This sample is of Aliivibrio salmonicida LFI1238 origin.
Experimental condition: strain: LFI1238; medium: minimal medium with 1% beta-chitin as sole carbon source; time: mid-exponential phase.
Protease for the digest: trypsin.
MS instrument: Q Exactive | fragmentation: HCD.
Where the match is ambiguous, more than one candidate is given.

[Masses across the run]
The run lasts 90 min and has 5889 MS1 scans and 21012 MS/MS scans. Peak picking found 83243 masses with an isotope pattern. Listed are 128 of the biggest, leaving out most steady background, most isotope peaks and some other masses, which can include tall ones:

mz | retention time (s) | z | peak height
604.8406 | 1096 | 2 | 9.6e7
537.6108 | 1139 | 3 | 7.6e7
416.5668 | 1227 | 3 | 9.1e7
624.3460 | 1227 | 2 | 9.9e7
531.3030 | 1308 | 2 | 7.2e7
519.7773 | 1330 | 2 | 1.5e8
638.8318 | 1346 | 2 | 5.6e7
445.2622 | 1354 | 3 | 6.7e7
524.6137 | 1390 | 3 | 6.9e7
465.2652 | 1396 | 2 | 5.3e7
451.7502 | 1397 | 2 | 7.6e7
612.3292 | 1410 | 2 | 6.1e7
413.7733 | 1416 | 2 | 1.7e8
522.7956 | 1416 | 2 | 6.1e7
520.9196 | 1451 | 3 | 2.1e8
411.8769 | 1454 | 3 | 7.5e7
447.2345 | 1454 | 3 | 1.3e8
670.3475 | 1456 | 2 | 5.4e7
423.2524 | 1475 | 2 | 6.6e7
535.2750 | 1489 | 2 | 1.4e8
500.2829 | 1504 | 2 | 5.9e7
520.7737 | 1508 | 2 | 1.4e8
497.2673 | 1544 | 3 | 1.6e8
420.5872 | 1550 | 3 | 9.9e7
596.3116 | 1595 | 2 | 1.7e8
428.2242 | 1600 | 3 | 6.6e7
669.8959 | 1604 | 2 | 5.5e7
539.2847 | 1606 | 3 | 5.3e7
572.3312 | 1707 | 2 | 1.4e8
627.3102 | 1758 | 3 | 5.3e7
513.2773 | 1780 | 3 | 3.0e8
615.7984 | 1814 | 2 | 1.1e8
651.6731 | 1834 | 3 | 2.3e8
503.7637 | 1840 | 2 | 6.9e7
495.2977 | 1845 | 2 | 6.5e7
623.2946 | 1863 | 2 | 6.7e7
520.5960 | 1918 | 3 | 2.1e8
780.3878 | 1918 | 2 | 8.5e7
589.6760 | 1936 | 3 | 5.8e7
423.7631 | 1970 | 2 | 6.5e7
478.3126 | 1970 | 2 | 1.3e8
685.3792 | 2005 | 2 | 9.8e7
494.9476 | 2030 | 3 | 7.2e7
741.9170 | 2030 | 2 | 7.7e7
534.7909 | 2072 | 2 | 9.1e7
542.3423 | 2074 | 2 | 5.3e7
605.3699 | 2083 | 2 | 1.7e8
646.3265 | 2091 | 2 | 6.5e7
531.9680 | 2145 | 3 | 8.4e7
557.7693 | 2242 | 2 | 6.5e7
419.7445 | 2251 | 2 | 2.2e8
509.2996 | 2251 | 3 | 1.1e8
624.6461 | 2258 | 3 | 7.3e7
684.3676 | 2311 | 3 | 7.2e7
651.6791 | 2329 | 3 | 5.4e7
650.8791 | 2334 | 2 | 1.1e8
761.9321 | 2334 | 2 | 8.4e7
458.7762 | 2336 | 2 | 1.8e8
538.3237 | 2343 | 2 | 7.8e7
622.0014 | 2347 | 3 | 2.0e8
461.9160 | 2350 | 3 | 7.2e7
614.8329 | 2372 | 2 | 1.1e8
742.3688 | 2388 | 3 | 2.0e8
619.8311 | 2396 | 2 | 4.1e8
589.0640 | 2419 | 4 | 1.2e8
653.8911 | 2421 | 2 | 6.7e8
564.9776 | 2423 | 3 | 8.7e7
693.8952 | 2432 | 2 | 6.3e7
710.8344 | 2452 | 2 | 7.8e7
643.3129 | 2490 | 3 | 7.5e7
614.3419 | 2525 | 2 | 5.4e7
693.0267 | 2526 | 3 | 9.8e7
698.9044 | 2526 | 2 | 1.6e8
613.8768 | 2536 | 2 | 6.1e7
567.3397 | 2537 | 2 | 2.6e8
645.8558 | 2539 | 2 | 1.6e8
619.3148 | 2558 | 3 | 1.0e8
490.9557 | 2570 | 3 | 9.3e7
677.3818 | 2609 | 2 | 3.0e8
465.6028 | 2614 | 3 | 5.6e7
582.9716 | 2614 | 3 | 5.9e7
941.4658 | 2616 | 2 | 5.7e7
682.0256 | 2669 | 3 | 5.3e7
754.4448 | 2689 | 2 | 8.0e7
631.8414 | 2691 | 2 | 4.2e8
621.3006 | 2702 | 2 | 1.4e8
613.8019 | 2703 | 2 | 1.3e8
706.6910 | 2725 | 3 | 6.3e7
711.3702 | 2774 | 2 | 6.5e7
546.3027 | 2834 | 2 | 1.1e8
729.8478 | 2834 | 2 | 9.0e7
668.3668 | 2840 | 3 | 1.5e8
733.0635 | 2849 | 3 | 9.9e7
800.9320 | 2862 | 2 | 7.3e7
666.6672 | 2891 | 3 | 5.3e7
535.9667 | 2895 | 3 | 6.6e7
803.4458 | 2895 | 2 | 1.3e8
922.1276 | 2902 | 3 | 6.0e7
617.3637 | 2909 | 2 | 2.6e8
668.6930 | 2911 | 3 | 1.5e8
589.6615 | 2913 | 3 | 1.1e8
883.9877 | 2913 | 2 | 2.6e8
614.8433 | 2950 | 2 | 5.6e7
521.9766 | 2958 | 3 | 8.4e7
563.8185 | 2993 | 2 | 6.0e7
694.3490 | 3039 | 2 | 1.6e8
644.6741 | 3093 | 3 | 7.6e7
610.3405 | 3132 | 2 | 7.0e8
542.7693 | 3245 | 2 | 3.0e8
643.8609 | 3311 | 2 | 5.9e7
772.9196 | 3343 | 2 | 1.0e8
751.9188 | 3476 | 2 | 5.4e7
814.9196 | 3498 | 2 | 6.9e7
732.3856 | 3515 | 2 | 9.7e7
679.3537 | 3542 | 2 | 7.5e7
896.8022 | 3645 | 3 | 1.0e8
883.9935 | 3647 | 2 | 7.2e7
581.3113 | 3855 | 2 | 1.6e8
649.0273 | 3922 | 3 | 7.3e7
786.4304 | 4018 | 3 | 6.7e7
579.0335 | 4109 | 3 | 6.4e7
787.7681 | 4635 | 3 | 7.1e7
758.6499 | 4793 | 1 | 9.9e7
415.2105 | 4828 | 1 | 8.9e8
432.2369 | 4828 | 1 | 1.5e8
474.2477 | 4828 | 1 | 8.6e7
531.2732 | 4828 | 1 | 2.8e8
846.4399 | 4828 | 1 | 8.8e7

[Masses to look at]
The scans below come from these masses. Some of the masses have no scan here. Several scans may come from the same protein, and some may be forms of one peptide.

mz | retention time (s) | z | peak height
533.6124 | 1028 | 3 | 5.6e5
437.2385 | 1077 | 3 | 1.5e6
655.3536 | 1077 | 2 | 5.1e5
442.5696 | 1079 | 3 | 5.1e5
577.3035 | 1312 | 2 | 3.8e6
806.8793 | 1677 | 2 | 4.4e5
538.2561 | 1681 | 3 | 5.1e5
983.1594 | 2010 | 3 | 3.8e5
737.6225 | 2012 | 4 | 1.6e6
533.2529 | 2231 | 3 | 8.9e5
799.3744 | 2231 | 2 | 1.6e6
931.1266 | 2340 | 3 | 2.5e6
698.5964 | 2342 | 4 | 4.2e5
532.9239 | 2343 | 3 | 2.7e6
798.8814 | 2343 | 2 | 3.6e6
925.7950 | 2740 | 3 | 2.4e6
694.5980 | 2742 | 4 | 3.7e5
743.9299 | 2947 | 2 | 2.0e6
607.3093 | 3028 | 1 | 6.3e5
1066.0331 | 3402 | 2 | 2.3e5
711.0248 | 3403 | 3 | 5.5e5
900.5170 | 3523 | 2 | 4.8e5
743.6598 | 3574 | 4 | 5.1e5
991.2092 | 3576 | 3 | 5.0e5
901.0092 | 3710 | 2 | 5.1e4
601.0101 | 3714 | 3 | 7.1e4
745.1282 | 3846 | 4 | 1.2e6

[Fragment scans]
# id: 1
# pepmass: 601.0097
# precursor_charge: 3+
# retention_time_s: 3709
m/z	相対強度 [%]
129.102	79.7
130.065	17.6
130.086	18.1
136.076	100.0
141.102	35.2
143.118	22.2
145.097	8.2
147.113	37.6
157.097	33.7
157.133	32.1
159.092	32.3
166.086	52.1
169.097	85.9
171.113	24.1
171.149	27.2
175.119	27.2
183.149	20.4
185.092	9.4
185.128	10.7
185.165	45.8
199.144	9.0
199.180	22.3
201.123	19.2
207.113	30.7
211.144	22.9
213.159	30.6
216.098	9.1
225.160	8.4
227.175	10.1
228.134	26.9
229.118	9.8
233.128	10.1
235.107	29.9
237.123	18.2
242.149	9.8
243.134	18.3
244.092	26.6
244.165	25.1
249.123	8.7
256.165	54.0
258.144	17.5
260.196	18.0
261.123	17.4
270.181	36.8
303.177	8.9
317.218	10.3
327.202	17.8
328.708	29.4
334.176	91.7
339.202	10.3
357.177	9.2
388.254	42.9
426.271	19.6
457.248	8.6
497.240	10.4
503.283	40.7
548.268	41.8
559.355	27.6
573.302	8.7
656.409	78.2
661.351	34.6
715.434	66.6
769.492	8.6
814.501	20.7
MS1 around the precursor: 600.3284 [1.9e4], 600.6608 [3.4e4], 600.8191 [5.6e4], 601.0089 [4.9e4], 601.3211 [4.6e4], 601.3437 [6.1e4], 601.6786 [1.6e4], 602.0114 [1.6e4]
Top candidate: GVVVAIEN(deam)GFVLVDAGLK
Probability: 90%
Protein: 30S ribosomal protein S1 (rpsA, B6EIY0)
Labelled peaks:
ion	m/z
a2	129.102
y7	715.434
b3	256.165
y4	388.254
y5	503.283
y1	147.113
internal-VVA	270.181
b2	157.097
internal-DAG	244.092
y8	814.501
b5	426.271
y1-NH3	130.086
y2	260.196
y3	317.218
internal-AGL	242.149
internal-DAGL	357.177

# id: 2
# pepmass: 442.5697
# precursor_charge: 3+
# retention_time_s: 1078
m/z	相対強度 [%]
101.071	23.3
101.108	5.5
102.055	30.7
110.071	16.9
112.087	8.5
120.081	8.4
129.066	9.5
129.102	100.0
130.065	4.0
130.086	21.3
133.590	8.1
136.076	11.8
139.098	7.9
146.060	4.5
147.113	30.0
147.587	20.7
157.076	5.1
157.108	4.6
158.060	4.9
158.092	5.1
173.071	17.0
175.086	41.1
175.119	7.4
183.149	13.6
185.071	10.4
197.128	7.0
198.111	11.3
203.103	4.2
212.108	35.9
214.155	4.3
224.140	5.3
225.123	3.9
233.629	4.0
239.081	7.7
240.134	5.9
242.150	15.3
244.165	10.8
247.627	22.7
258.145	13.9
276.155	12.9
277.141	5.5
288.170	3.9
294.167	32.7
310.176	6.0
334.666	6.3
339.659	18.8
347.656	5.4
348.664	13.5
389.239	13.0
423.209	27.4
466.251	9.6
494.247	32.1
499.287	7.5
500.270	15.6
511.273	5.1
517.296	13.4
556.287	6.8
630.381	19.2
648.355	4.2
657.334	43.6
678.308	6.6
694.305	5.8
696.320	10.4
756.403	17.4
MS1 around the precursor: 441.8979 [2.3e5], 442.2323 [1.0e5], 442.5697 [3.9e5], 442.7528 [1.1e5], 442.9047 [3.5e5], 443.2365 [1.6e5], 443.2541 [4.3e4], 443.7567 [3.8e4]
Top candidate: RHEAW(ox)IQLEK
Probability: 90%
Protein: 30S ribosomal protein S1 (rpsA, B6EIY0)
Labelled peaks:
ion	m/z
y1-H2O	129.102
b3 2+	212.108
b2	294.167
b4	494.247
immonium E	102.055
y1	147.113
b3	423.209
immonium Q	101.071
b4 2+	247.627
y1-NH3	130.086
b2 2+	147.587
y5	630.381
b5-H2O 2+	339.659
immonium H	110.071
y4-NH3	500.270
internal-IQ	242.150
y2-H2O	258.145
b5 2+	348.664
y4	517.296
y3	389.239
y2	276.155
b5	696.320
a4	466.251
immonium R-NH3	112.087
y4-H2O	499.287
b5-H2O	678.308
immonium K	101.108
b2-NH3	277.141
internal-IQ-CO	214.155
b3-H2O 2+	203.103

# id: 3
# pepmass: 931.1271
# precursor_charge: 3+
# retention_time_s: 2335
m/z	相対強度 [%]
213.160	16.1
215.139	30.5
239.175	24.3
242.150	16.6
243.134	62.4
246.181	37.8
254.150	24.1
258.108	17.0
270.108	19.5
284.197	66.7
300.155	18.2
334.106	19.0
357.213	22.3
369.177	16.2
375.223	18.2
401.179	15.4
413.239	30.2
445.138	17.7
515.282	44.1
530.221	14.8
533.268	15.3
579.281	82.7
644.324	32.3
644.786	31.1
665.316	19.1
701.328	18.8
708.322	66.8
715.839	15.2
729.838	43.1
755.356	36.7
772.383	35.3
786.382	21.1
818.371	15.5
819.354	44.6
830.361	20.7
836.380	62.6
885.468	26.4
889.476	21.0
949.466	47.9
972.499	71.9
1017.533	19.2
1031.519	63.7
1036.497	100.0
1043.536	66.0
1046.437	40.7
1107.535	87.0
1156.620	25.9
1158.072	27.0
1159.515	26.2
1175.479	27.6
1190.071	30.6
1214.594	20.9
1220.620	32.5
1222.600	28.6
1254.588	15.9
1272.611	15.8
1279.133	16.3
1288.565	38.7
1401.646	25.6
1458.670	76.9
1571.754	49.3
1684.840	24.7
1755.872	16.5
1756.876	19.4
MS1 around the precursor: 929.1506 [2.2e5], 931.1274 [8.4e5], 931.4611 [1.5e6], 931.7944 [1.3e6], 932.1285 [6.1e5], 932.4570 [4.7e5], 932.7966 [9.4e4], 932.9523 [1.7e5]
Top candidate: AVIESENSVERDELLASLQEGM(ox)EVK
Probability: 99%
Protein: 30S ribosomal protein S1 (rpsA, B6EIY0)
Labelled peaks:
ion	m/z
y9	1036.497
y10	1107.535
y5	579.281
b13	1458.670
y17-H2O 2+	972.499
y6	708.322
b3	284.197
y10-CH4SO	1043.536
y7	836.380
internal-IE	243.134
b14	1571.754
y8	949.466
y7-NH3	819.354
y5-CH4SO	515.282
b13 2+	729.838
y2	246.181
y7-CH4SO	772.383
y11	1220.620
y6-CH4SO	644.324
y21 2+	1190.071
internal-IE-CO	215.139
b4	413.239
y21-CH4SO 2+	1158.072
y8-CH4SO	885.468
y11-CH4SO	1156.620
b15	1684.840
y3-H2O	357.213
b14 2+	786.382
b11	1214.594
b16 isotope	1756.876
b12 2+	665.316
internal-EGM(ox)	334.106
y3	375.223
internal-QE	258.108
internal-LQ	242.150
b16	1755.872
internal-VI	213.160
y22 2+	1254.588
y7-H2O	818.371
internal-ERD	401.179
internal-ERDE	530.221
Probably co-isolated: VAEAEEEVKQIQEQYQSGLVTAGER/3 at m/z 931.13, with b3 300.155, y5 533.268, y9 889.476, y10 1017.533

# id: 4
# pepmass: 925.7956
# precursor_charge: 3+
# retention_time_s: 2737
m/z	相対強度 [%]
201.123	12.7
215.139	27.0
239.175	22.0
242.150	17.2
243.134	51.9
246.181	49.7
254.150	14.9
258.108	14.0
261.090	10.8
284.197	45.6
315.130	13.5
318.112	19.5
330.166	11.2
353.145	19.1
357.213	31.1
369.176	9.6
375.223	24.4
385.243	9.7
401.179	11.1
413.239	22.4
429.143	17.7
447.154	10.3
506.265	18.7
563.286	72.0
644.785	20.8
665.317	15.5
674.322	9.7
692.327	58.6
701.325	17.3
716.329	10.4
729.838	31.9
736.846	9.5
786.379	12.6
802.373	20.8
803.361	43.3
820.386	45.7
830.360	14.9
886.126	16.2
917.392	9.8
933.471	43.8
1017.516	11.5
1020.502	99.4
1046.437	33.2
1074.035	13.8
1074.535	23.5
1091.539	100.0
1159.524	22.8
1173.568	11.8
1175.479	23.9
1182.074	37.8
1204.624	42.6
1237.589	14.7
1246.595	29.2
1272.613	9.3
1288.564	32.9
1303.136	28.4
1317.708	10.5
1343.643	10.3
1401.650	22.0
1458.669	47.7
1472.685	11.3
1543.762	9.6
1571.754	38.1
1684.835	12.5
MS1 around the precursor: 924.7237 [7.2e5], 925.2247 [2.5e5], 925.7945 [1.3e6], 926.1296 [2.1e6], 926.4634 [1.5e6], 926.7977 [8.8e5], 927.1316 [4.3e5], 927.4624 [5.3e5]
Against scan 3, the neutral mass is about 15.99 Da lighter. The peaks in common include that scan's b12 2+, b13, b13 2+, b14, b14 2+, b15, y2 and y3. Moved by the same mass: scan 3's y5 to 563.286, y6 to 692.327, y7 to 820.386, y8 to 933.471, y9 to 1020.502.
Top candidate: AVIESENSVERDELLASLQEGMEVK
Probability: 99%
Protein: 30S ribosomal protein S1 (rpsA, B6EIY0)
Labelled peaks:
ion	m/z
y10	1091.539
y9	1020.502
y5	563.286
y6	692.327
internal-IE	243.134
y2	246.181
b13	1458.669
y7	820.386
b3	284.197
y8	933.471
y7-NH3	803.361
y11	1204.624
b14	1571.754
y21 2+	1182.074
b13 2+	729.838
y3-H2O	357.213
y22 2+	1246.595
y23 2+	1303.136
internal-IE-CO	215.139
y3	375.223
y19 2+ isotope	1074.535
b4	413.239
y7-H2O	802.373
internal-EGM	318.112
y4	506.265
internal-LQ	242.150
b12 2+	665.317
y22-H2O 2+	1237.589
internal-QE	258.108
y19 2+	1074.035
internal-QEG	315.130
internal-SL	201.123
b14 2+	786.379
b15	1684.835
y21-NH3 2+	1173.568
internal-IES	330.166
internal-ERD	401.179
internal-ME	261.090
y12	1317.708
internal-EGME	447.154
a4	385.243
y6-H2O	674.322
y14-H2O	1543.762

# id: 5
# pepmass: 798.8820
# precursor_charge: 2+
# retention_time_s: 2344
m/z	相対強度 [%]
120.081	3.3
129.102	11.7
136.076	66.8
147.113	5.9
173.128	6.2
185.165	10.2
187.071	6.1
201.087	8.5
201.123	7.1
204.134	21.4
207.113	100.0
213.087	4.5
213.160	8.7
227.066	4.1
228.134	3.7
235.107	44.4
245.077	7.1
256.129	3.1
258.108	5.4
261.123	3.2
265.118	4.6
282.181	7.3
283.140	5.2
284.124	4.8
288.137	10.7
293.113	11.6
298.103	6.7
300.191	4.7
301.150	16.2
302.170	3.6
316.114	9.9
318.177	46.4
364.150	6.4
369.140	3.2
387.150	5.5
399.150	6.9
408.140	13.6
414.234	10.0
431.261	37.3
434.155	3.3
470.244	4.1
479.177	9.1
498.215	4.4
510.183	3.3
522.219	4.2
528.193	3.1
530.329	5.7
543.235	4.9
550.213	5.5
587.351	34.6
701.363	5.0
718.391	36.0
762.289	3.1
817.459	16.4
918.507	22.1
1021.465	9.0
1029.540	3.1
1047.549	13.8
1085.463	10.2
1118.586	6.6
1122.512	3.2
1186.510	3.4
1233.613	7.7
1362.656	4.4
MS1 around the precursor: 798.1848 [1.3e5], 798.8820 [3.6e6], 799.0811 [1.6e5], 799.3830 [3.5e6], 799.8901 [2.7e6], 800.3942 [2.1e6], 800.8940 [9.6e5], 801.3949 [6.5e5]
Top candidate: AYEDAETVMGVINGK
Probability: 99%
Protein: 30S ribosomal protein S1 (rpsA, B6EIY0)
Labelled peaks:
ion	m/z
a2	207.113
immonium Y	136.076
y3	318.177
b2	235.107
y4	431.261
y7	718.391
y6	587.351
y9	918.507
y2	204.134
y8	817.459
y3-NH3	301.150
y10	1047.549
internal-YED	408.140
y1-H2O	129.102
internal-YE	293.113
internal-VMG	288.137
internal-VI-CO	185.165
y4-NH3	414.234
internal-EDA	316.114
b4	479.177
internal-VI	213.160
internal-AE	201.087
y12	1233.613
internal-TV	201.123
internal-ED	245.077
internal-EDA-H2O	298.103
y11	1118.586
b3	364.150
internal-TV-CO	173.128
internal-DA	187.071
y1	147.113
y5	530.329
b5	550.213
y7-NH3	701.363
internal-YE-CO	265.118
y13	1362.656
a5	522.219
internal-ED-H2O	227.066
internal-IN	228.134
y10-H2O	1029.540
b7-H2O	762.289

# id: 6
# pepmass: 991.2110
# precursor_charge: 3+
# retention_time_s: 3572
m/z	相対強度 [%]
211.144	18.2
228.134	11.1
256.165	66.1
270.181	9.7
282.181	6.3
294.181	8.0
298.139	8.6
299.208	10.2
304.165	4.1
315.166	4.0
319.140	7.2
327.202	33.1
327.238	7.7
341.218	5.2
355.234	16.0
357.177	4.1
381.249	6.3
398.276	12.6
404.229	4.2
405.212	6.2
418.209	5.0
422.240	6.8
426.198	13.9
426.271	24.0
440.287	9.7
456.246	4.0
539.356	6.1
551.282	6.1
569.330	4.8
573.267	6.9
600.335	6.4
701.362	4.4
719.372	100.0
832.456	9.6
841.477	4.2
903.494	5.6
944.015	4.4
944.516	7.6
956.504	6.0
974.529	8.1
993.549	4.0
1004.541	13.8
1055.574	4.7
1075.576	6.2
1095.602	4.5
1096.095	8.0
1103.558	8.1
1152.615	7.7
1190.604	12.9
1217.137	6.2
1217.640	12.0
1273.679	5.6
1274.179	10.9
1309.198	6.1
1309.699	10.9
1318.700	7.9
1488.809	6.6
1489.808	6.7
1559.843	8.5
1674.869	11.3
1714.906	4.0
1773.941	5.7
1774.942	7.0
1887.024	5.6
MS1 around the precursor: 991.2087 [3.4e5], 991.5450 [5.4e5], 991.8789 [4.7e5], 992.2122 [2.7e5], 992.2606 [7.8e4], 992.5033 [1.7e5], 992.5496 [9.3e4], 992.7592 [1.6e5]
Top candidate: GVVVAIENGFVLVDAGLKSEAAIPAEQFK
Probability: 99%
Protein: 30S ribosomal protein S1 (rpsA, B6EIY0)
Labelled peaks:
ion	m/z
y6	719.372
b3	256.165
b5	426.271
internal-IP	211.144
b4	355.234
internal-PAEQ	426.198
y11	1190.604
a5	398.276
y23 2+ isotope	1217.640
y16	1674.869
y24 2+ isotope	1274.179
y25 2+ isotope	1309.699
internal-GLK	299.208
internal-VVA	270.181
y7	832.456
internal-PAE	298.139
y15	1559.843
y9	974.529
y21 2+ isotope	1096.095
y2	294.181
y12	1318.700
y22 2+	1152.615
a4	327.238
y18 2+ isotope	944.516
internal-NGF	319.140
y17 isotope	1774.942
internal-PAEQF	573.267
y3	422.240
y14 isotope	1489.808
y14	1488.809
internal-AIP	282.181
y23 2+	1217.137
y3-NH3	405.212
y25 2+	1309.198
b6	539.356
y4	551.282
y17	1773.941
y18	1887.024
y24 2+	1273.679
y8	903.494
internal-NGFV	418.209
y21 2+	1095.602
y18 2+	944.015
y6-H2O	701.362
y3-H2O	404.229
internal-IEN	357.177
internal-GFV	304.165
y19 2+	993.549

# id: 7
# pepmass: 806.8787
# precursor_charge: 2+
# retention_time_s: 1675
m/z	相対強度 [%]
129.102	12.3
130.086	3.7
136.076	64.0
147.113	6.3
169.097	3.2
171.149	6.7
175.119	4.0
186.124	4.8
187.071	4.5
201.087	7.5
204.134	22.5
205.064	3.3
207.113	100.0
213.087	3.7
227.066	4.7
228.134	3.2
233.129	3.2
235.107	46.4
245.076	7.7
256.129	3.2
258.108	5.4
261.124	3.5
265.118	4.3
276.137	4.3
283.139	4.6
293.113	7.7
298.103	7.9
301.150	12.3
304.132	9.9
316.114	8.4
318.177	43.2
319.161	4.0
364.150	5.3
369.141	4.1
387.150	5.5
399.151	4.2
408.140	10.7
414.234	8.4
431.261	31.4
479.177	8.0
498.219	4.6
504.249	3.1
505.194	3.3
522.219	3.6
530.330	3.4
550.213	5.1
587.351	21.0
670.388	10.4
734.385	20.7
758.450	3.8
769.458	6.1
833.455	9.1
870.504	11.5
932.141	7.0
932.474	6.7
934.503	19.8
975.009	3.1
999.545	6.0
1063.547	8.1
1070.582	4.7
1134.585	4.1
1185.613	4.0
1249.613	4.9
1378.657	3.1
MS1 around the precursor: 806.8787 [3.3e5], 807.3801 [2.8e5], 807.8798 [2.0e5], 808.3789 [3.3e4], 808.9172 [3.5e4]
Relative to scan 5, this peptide measures about 15.99 Da heavier. Recurring here: that scan's b4, b5, y1, y2, y3, y4, y5 and y6. Shifted by that mass: scan 5's y7 to 734.385, y8 to 833.455, y9 to 934.503, y10 to 1063.547, y11 to 1134.585.
Top candidate: AYEDAETVM(ox)GVINGK
Probability: 99%
Protein: 30S ribosomal protein S1 (rpsA, B6EIY0)
Labelled peaks:
ion	m/z
a2	207.113
immonium Y	136.076
b2	235.107
y3	318.177
y4	431.261
y2	204.134
y6	587.351
y7	734.385
y9	934.503
y1-H2O	129.102
y3-NH3	301.150
y9-CH4SO	870.504
internal-YED	408.140
y7-CH4SO	670.388
internal-VM(ox)G	304.132
y8	833.455
y4-NH3	414.234
internal-EDA	316.114
y10	1063.547
b4	479.177
internal-EDA-H2O	298.103
internal-ED	245.076
internal-YE	293.113
internal-AE	201.087
y1	147.113
y8-CH4SO	769.458
y10-CH4SO	999.545
b3	364.150
b5	550.213
y12	1249.613
y2-H2O	186.124
y11-CH4SO	1070.582
internal-ED-H2O	227.066
internal-DA	187.071
internal-YE-CO	265.118
y11	1134.585
y12-CH4SO	1185.613
y1-NH3	130.086
a5	522.219
y5	530.330
internal-M(ox)G	205.064
internal-IN	228.134
y13	1378.657

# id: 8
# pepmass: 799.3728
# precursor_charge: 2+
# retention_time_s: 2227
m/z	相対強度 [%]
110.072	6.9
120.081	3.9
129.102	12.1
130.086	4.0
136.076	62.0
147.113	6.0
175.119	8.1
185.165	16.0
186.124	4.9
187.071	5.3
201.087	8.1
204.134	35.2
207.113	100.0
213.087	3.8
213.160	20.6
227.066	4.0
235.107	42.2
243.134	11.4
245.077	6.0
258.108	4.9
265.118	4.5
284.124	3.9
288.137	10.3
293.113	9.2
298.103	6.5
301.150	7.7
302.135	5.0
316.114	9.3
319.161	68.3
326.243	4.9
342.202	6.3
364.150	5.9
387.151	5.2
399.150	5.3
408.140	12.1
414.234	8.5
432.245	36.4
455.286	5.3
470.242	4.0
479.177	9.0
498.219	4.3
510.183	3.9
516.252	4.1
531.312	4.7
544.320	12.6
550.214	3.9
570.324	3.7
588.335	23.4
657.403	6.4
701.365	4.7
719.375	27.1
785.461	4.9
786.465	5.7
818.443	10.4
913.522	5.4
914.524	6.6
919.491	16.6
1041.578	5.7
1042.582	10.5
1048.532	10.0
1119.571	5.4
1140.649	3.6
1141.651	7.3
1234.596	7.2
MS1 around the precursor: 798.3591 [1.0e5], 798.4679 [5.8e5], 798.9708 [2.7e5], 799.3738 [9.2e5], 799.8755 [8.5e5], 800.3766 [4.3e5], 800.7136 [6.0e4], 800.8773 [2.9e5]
Against scan 5, this peptide measures about 0.98 Da heavier. Recurring here: that scan's b2, b3, b4, b5, y1 and y2. Moved by the same mass: that scan's y3 to 319.161, y4 to 432.245, y5 to 531.312, y6 to 588.335, y7 to 719.375.
Top candidate: AYEDAETVMGVIN(deam)GK
Probability: 99%
Protein: 30S ribosomal protein S1 (rpsA, B6EIY0)
Labelled peaks:
ion	m/z
a2	207.113
y3	319.161
immonium Y	136.076
b2	235.107
y4	432.245
y2	204.134
y7	719.375
y6	588.335
internal-VI	213.160
y9	919.491
internal-VI-CO	185.165
internal-YED	408.140
y1-H2O	129.102
y8	818.443
internal-VMG	288.137
y10	1048.532
internal-EDA	316.114
internal-YE	293.113
b4	479.177
y4-H2O	414.234
internal-AE	201.087
y3-H2O	301.150
y12	1234.596
internal-EDA-H2O	298.103
y1	147.113
internal-ED	245.077
b3	364.150
y11	1119.571
internal-DA	187.071
y3-NH3	302.135
y2-H2O	186.124
y5	531.312
internal-YE-CO	265.118
y10-NH3 2+	516.252
internal-ED-H2O	227.066
y1-NH3	130.086
b5	550.214

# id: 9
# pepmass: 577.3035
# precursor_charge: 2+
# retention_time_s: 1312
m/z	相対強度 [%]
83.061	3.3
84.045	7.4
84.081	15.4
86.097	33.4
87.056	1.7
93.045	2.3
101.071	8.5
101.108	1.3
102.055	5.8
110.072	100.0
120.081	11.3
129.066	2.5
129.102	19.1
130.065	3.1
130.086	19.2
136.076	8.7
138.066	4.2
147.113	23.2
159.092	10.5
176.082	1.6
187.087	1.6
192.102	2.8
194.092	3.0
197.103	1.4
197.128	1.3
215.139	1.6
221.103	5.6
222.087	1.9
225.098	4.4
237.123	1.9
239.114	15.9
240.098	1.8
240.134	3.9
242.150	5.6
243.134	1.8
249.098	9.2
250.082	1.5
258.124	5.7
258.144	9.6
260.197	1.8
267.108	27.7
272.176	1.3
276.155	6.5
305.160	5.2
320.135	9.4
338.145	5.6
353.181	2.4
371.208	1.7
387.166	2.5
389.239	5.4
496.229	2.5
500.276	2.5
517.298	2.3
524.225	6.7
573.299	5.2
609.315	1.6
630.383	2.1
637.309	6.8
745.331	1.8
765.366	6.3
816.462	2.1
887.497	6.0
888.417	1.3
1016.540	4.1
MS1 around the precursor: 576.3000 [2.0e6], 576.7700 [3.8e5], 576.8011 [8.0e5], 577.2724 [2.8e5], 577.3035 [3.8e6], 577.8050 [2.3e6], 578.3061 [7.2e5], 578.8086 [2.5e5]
Compared with scan 2, this peptide measures about 172.09 Da lighter. The peaks in common include that scan's y1, y2, y3, y4 and y5. Shifted by that mass: scan 2's b5 to 524.225 (b4 here).
Top candidate: HEAWIQLEK
Probability: 99%
Protein: 30S ribosomal protein S1 (rpsA, B6EIY0)
Labelled peaks:
ion	m/z
immonium H	110.072
immonium L/I	86.097
b2	267.108
y1	147.113
y1-NH3	130.086
y1-H2O	129.102
a2	239.114
immonium K-NH3	84.081
immonium W	159.092
y2-H2O	258.144
b3-H2O	320.135
b2-H2O	249.098
immonium Q	101.071
immonium E-H2O	84.045
b5	637.309
b4	524.225
y2	276.155
b6	765.366
y7	887.497
immonium E	102.055
internal-AW	258.124
internal-IQ	242.150
b3	338.145
y3	389.239
y8	1016.540
a4	496.229
y4-NH3	500.276
internal-EAW	387.166
y4	517.298
y6	816.462
y5	630.383
internal-LE	243.134
internal-AWI	371.208
a5	609.315
internal-LE-CO	215.139
immonium K	101.108

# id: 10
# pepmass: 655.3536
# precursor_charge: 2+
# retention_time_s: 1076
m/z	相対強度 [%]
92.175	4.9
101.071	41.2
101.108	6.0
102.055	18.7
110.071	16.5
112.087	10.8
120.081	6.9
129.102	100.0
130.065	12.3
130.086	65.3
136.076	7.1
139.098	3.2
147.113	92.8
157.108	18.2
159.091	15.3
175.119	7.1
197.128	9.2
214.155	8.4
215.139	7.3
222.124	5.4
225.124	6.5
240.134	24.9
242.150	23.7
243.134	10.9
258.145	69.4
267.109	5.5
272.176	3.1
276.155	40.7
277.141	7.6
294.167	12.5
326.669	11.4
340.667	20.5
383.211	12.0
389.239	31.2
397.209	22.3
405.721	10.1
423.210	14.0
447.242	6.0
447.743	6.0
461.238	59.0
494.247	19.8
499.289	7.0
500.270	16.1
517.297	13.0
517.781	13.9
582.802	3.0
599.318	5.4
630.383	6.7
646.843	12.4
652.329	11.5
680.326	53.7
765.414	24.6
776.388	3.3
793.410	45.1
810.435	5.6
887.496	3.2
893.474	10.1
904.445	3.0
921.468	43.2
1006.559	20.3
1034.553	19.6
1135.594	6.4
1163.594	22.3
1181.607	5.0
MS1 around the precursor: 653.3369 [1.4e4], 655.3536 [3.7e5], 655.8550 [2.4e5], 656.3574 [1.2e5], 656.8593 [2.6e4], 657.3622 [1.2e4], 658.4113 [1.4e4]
Relative to scan 2, this peptide measures about 15.99 Da lighter. The peaks in common include that scan's b2, b3, b4, y1, y2, y3, y4 and y5. Shifted by that mass, divided by the ion's charge: that scan's b5 to 680.326, b5 2+ to 340.667.
Top candidate: RHEAWIQLEK
Probability: 99%
Protein: 30S ribosomal protein S1 (rpsA, B6EIY0)
Labelled peaks:
ion	m/z
y1-H2O	129.102
y1	147.113
y2-H2O	258.145
y1-NH3	130.086
b7 2+	461.238
b5	680.326
b6	793.410
b7	921.468
immonium Q	101.071
y2	276.155
y3	389.239
a6	765.414
internal-IQ	242.150
b6 2+	397.209
b9	1163.594
b5 2+	340.667
a8	1006.559
b4	494.247
b8	1034.553
immonium E	102.055
immonium H	110.071
y4-NH3	500.270
immonium W	159.091
b3	423.210
b8 2+	517.781
y4	517.297
b2	294.167
precursor-NH3 2+	646.843
a5	652.329
internal-LE	243.134
immonium R-NH3	112.087
a7	893.474
internal-IQ-CO	214.155
b2-NH3	277.141
internal-LE-CO	215.139
y4-H2O	499.289
y5	630.383
internal-LE-H2O	225.124
y9-H2O	1135.594
immonium K	101.108
internal-HE	267.109
b6-NH3	776.388
y7	887.496
b7-NH3	904.445

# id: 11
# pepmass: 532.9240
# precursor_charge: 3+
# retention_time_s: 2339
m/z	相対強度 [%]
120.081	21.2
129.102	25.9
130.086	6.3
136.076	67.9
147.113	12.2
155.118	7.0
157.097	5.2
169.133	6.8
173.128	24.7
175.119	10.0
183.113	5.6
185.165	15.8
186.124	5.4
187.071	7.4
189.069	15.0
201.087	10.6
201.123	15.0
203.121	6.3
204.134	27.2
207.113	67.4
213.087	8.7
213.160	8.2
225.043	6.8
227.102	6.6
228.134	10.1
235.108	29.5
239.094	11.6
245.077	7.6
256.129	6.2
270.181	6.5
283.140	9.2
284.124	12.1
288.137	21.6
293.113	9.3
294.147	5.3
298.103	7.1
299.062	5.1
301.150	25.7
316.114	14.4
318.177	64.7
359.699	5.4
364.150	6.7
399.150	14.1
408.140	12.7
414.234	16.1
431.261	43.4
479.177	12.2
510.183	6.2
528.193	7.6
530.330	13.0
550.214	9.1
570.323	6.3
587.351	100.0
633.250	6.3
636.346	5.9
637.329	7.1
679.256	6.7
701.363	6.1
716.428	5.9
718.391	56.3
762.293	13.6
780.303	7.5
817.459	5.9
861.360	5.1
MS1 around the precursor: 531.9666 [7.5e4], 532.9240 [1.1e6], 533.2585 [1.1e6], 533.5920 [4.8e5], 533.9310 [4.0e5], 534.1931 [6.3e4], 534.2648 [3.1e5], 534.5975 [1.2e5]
Same neutral mass as scan 5, at another charge and at about the same time. The peaks in common include scan 5's y1, y2, y3, y4, y5, y6, y7 and y8.
Top candidate: AYEDAETVMGVINGK
Probability: 99%
Protein: 30S ribosomal protein S1 (rpsA, B6EIY0)
Labelled peaks:
ion	m/z
y6	587.351
immonium Y	136.076
a2	207.113
y3	318.177
y7	718.391
y4	431.261
b2	235.108
y2	204.134
y1-H2O	129.102
y3-NH3	301.150
internal-TV-CO	173.128
internal-VMG	288.137
y4-NH3	414.234
internal-VI-CO	185.165
internal-MG	189.069
internal-TV	201.123
internal-EDA	316.114
b7-H2O	762.293
y5	530.330
internal-YED	408.140
b4	479.177
y1	147.113
internal-AE	201.087
internal-IN	228.134
internal-YE	293.113
b5	550.214
internal-VI	213.160
internal-ED	245.077
b7	780.303
internal-DA	187.071
internal-EDA-H2O	298.103
b6	679.256
b3	364.150
internal-GVI	270.181
y6-NH3	570.323
y1-NH3	130.086
y7-NH3	701.363
y8	817.459
internal-TV-H2O	183.113
y7 2+	359.699
y2-H2O	186.124
internal-GV	157.097
b8-H2O	861.360

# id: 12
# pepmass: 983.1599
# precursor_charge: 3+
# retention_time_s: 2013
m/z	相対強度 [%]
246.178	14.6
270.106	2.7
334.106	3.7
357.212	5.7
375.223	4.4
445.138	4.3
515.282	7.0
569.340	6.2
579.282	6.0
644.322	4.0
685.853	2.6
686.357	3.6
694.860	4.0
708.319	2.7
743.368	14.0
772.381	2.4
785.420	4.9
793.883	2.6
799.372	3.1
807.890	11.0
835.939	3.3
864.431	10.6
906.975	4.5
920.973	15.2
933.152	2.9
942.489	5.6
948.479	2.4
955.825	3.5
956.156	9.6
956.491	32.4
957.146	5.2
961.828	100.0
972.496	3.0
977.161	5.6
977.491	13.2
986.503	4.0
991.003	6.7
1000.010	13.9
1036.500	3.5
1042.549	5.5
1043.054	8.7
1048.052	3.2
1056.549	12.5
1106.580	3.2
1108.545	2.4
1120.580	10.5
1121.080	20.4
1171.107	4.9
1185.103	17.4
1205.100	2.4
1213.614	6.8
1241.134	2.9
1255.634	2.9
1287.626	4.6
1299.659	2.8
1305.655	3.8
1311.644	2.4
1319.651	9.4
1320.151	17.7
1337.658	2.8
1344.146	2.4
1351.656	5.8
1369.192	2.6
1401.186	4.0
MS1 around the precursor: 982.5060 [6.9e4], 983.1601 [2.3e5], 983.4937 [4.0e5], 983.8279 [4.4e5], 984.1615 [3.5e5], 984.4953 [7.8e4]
Against scan 3, this peptide measures about 156.10 Da heavier. Recurring here: scan 3's y2, y3, y5, y6 and y9. Shifted by that mass, divided by the ion's charge: that scan's b4 to 569.340 (b5 here), b12 2+ to 743.368 (b13 2+ here), b13 2+ to 807.890 (b14 2+ here), b14 2+ to 864.431 (b15 2+ here).
Top candidate: RAVIESENSVERDELLASLQEGM(ox)EVK
Probability: 99%
Protein: 30S ribosomal protein S1 (rpsA, B6EIY0)
Labelled peaks:
ion	m/z
precursor-CH4SO 3+	961.828
b17 2+	956.491
b20 2+ isotope	1121.080
b21 2+	1185.103
b16 2+	920.973
y2	246.178
b13 2+	743.368
b18 2+	1000.010
precursor-NH3 3+	977.491
b19 2+	1056.549
b14 2+	807.890
b15 2+	864.431
b20 2+	1120.580
y5-CH4SO	515.282
b22 2+	1213.614
b18-H2O 2+	991.003
b5	569.340
y5	579.282
b24 2+	1351.656
y3-H2O	357.212
precursor-H2O 3+	977.161
b7	785.420
y3	375.223
y6-CH4SO	644.322
b25 2+	1401.186
internal-EGM(ox)	334.106
b12 2+ isotope	686.357
y9	1036.500
b14-NH3 2+	799.372
y17-H2O 2+	972.496
y6	708.319
b12 2+	685.853
y7-CH4SO	772.381
b22-NH3 2+	1205.100

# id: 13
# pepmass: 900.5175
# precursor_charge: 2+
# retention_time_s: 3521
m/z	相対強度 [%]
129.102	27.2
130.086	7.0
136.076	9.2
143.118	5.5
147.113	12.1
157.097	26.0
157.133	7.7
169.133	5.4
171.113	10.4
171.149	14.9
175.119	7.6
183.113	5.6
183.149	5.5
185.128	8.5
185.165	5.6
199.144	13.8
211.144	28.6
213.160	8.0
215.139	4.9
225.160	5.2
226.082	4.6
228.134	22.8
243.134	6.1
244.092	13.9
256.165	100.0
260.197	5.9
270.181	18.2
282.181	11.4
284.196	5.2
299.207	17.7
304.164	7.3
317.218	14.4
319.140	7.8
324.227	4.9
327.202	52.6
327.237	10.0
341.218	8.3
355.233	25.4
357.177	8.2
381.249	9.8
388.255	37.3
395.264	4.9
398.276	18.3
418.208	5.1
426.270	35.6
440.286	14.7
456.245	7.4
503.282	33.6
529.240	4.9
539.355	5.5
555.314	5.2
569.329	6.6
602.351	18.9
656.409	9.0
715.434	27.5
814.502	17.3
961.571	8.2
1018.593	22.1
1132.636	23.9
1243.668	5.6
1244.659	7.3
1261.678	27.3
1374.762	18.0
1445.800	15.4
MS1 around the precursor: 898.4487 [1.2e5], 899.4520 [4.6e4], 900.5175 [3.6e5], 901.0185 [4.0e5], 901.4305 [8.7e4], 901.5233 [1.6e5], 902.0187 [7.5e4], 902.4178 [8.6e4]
Compared with scan 1, the neutral mass is about 0.99 Da lighter. Recurring here: scan 1's b5, y1, y2, y3, y4, y5, y7 and y8.
Top candidate: GVVVAIENGFVLVDAGLK
Probability: 99%
Protein: 30S ribosomal protein S1 (rpsA, B6EIY0)
Labelled peaks:
ion	m/z
b3	256.165
y4	388.255
b5	426.270
y5	503.282
y7	715.434
y12	1261.678
a2	129.102
b2	157.097
b4	355.233
y11	1132.636
y10	1018.593
y6	602.351
a5	398.276
internal-VVA	270.181
y13	1374.762
y3-H2O	299.207
y8	814.502
y14	1445.800
internal-VV-CO	171.149
y3	317.218
internal-EN	244.092
internal-VV	199.144
y1	147.113
internal-VA	171.113
a4	327.237
internal-AI	185.128
y9	961.571
internal-IEN	357.177
internal-VL	213.160
internal-NGF	319.140
internal-AI-CO	157.133
internal-GFV	304.164
y12-NH3	1244.659
y1-NH3	130.086
internal-IE	243.134
y2	260.197
internal-VL-CO	185.165
y12-H2O	1243.668
b6	539.355
internal-VA-CO	143.118
internal-VAI	284.196
internal-NGFV	418.208
internal-IE-CO	215.139
internal-EN-H2O	226.082

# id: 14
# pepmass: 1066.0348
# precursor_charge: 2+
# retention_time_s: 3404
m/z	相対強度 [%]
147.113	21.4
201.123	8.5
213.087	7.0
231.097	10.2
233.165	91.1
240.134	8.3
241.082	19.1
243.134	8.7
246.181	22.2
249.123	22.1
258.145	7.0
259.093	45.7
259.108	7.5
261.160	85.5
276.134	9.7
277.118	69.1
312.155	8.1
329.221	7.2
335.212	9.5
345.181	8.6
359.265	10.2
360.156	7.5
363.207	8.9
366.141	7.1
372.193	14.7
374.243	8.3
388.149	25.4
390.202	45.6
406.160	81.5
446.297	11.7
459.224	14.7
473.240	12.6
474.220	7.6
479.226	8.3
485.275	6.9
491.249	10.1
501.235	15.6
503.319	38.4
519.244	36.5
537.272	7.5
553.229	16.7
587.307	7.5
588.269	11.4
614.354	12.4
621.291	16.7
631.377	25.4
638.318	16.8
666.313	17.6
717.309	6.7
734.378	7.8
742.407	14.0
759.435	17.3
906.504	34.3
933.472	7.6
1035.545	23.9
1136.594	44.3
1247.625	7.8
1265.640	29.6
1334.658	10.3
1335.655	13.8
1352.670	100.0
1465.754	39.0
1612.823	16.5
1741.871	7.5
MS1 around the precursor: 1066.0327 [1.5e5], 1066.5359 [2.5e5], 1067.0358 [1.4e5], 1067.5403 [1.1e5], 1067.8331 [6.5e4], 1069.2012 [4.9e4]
Top candidate: LFEEFLSETEFQQGSIVK
Probability: 99%
Protein: 30S ribosomal protein S1 (rpsA, B6EIY0)
Labelled peaks:
ion	m/z
y12	1352.670
a2	233.165
b2	261.160
internal-FEE	406.160
internal-FE	277.118
internal-EE	259.093
b3	390.202
y10	1136.594
y13	1465.754
y5	503.319
b4	519.244
y8	906.504
y11	1265.640
y6	631.377
internal-FEE-H2O	388.149
y9	1035.545
y2	246.181
internal-FE-CO	249.123
y1	147.113
internal-EE-H2O	241.082
b5	666.313
y7	759.435
a5	638.318
internal-FEEF	553.229
y14	1612.823
b4-H2O	501.235
b3-H2O	372.193
y7-NH3	742.407
y12-H2O isotope	1335.655
y6-NH3	614.354
y4	446.297
y12-H2O	1334.658
internal-ET	231.097
y3	359.265
a4	491.249
internal-FQ	276.134
internal-LS	201.123
internal-GSI-H2O	240.134
y11-H2O	1247.625
y15	1741.871
internal-FE-H2O	259.108
internal-ET-H2O	213.087
internal-GSI	258.145

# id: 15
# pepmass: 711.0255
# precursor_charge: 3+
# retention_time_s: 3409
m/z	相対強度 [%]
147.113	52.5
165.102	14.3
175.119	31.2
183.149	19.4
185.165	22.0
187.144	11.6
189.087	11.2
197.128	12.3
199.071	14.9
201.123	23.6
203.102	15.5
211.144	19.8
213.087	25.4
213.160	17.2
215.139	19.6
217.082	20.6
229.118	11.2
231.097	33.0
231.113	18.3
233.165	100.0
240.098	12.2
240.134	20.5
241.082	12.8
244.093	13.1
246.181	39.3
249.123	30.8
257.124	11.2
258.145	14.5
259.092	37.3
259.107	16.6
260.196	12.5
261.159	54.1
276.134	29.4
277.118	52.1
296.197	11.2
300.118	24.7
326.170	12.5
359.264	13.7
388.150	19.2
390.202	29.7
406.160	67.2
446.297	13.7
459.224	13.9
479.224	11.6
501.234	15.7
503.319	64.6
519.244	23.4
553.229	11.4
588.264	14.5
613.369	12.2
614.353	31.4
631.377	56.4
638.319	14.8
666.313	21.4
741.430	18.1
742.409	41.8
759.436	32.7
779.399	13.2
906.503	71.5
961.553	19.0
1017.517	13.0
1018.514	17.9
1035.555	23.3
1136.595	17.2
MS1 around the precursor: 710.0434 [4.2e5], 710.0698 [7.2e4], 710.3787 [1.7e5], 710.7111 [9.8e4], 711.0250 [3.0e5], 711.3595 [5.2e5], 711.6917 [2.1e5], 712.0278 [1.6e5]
Same neutral mass as scan 14, in a different charge state and at about the same time. Shared peaks include that scan's y3, y4, y5, y6, y7, y8, y9 and y10.
Top candidate: LFEEFLSETEFQQGSIVK
Probability: 99%
Protein: 30S ribosomal protein S1 (rpsA, B6EIY0)
Labelled peaks:
ion	m/z
a2	233.165
y8	906.503
internal-FEE	406.160
y5	503.319
y6	631.377
b2	261.159
y1	147.113
internal-FE	277.118
y7-NH3	742.409
y2	246.181
internal-EE	259.092
internal-ET	231.097
y7	759.436
y6-NH3	614.353
internal-FE-CO	249.123
b3	390.202
internal-FQ	276.134
internal-ET-H2O	213.087
internal-LS	201.123
b4	519.244
y9	1035.555
internal-IV-CO	185.165
b5	666.313
internal-SE	217.082
internal-GSI-H2O	240.134
y4-NH3 2+	215.139
internal-FEE-H2O	388.150
y7-H2O	741.430
y9-NH3	1018.514
y10	1136.595
internal-IV	213.160
internal-FE-H2O	259.107
b4-H2O	501.234
internal-ET-CO	203.102
internal-SE-H2O	199.071
a5	638.319
internal-GSI	258.145
y4	446.297
y3	359.264
b6	779.399
internal-EE-H2O	241.082
y6-H2O	613.369
internal-FEEF	553.229
internal-QQ	257.124
internal-SE-CO	189.087

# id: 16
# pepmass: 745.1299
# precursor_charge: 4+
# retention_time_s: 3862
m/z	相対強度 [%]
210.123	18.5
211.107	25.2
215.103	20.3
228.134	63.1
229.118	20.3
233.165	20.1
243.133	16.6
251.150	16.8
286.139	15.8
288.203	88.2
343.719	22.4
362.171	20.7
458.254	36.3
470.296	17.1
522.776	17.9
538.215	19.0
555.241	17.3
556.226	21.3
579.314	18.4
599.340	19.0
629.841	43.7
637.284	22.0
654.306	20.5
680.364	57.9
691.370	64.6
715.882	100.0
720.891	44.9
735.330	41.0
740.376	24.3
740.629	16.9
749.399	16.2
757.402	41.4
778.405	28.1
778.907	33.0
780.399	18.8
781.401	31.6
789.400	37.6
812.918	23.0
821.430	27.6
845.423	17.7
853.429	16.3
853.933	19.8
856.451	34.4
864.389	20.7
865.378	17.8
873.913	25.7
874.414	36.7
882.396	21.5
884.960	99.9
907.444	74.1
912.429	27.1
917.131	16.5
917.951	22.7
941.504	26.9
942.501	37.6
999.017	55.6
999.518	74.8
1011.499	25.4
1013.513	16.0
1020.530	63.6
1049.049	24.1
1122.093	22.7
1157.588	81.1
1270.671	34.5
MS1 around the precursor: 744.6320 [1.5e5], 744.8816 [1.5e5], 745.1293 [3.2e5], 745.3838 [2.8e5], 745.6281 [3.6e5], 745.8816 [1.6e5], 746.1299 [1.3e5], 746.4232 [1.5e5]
Top candidate: NLTDYGAFVDLGGVDGLLHITDMAWKR
Probability: 99%
Protein: 30S ribosomal protein S1 (rpsA, B6EIY0)
Labelled peaks:
ion	m/z
y16 2+	884.960
y9	1157.588
y18 2+ isotope	999.518
y7	907.444
y5	691.370
y8	1020.530
b2	228.134
y18 2+	999.017
y12 2+	720.891
b7	735.330
y10	1270.671
y15 2+	856.451
y13 2+ isotope	778.907
y13 2+	778.405
y17 2+	941.504
b2-NH3	211.107
y20 2+	1122.093
b8	882.396
internal-FVD	362.171
b8-H2O	864.389
internal-VD	215.103
internal-DL	229.118
b2-H2O	210.123
b8-NH3	865.378
precursor-H2O 4+	740.629
internal-LH	251.150
internal-DLG	286.139

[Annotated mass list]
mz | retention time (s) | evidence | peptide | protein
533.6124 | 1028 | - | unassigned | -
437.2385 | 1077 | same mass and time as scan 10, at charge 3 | RHEAWIQLEK | rpsA
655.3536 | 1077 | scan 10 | RHEAWIQLEK | rpsA
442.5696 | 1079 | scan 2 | RHEAW(ox)IQLEK | rpsA
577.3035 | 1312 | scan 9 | HEAWIQLEK | rpsA
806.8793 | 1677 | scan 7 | AYEDAETVM(ox)GVINGK | rpsA
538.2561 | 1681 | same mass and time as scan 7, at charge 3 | AYEDAETVM(ox)GVINGK | rpsA
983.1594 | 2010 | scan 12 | RAVIESENSVERDELLASLQEGM(ox)EVK | rpsA
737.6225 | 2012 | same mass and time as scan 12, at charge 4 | RAVIESENSVERDELLASLQEGM(ox)EVK | rpsA
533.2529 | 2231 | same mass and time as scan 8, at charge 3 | AYEDAETVMGVIN(deam)GK | rpsA
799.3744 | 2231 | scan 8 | AYEDAETVMGVIN(deam)GK | rpsA
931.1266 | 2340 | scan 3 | AVIESENSVERDELLASLQEGM(ox)EVK | rpsA
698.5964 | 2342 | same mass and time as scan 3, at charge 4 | AVIESENSVERDELLASLQEGM(ox)EVK | rpsA
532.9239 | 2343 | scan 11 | AYEDAETVMGVINGK | rpsA
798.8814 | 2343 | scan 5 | AYEDAETVMGVINGK | rpsA
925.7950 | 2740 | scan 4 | AVIESENSVERDELLASLQEGMEVK | rpsA
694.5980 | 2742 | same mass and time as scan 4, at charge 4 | AVIESENSVERDELLASLQEGMEVK | rpsA
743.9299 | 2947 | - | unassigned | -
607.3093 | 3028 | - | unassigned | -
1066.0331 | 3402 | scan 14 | LFEEFLSETEFQQGSIVK | rpsA
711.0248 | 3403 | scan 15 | LFEEFLSETEFQQGSIVK | rpsA
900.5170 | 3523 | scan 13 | GVVVAIENGFVLVDAGLK | rpsA
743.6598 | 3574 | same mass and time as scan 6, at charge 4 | GVVVAIENGFVLVDAGLKSEAAIPAEQFK | rpsA
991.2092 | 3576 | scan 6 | GVVVAIENGFVLVDAGLKSEAAIPAEQFK | rpsA
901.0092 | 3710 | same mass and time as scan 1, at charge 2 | GVVVAIEN(deam)GFVLVDAGLK | rpsA
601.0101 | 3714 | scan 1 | GVVVAIEN(deam)GFVLVDAGLK | rpsA
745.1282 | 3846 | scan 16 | NLTDYGAFVDLGGVDGLLHITDMAWKR | rpsA

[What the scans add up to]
- Scans 1, 2, 3, 4, 5, 6, 7, 8, 9, 10, 11, 12, 13, 14, 15 and 16: 9 peptides of 30S ribosomal protein S1 (rpsA, B6EIY0). These scans cover residues 8-54, 91-115, 171-196 and 201-227 of its 557 residues.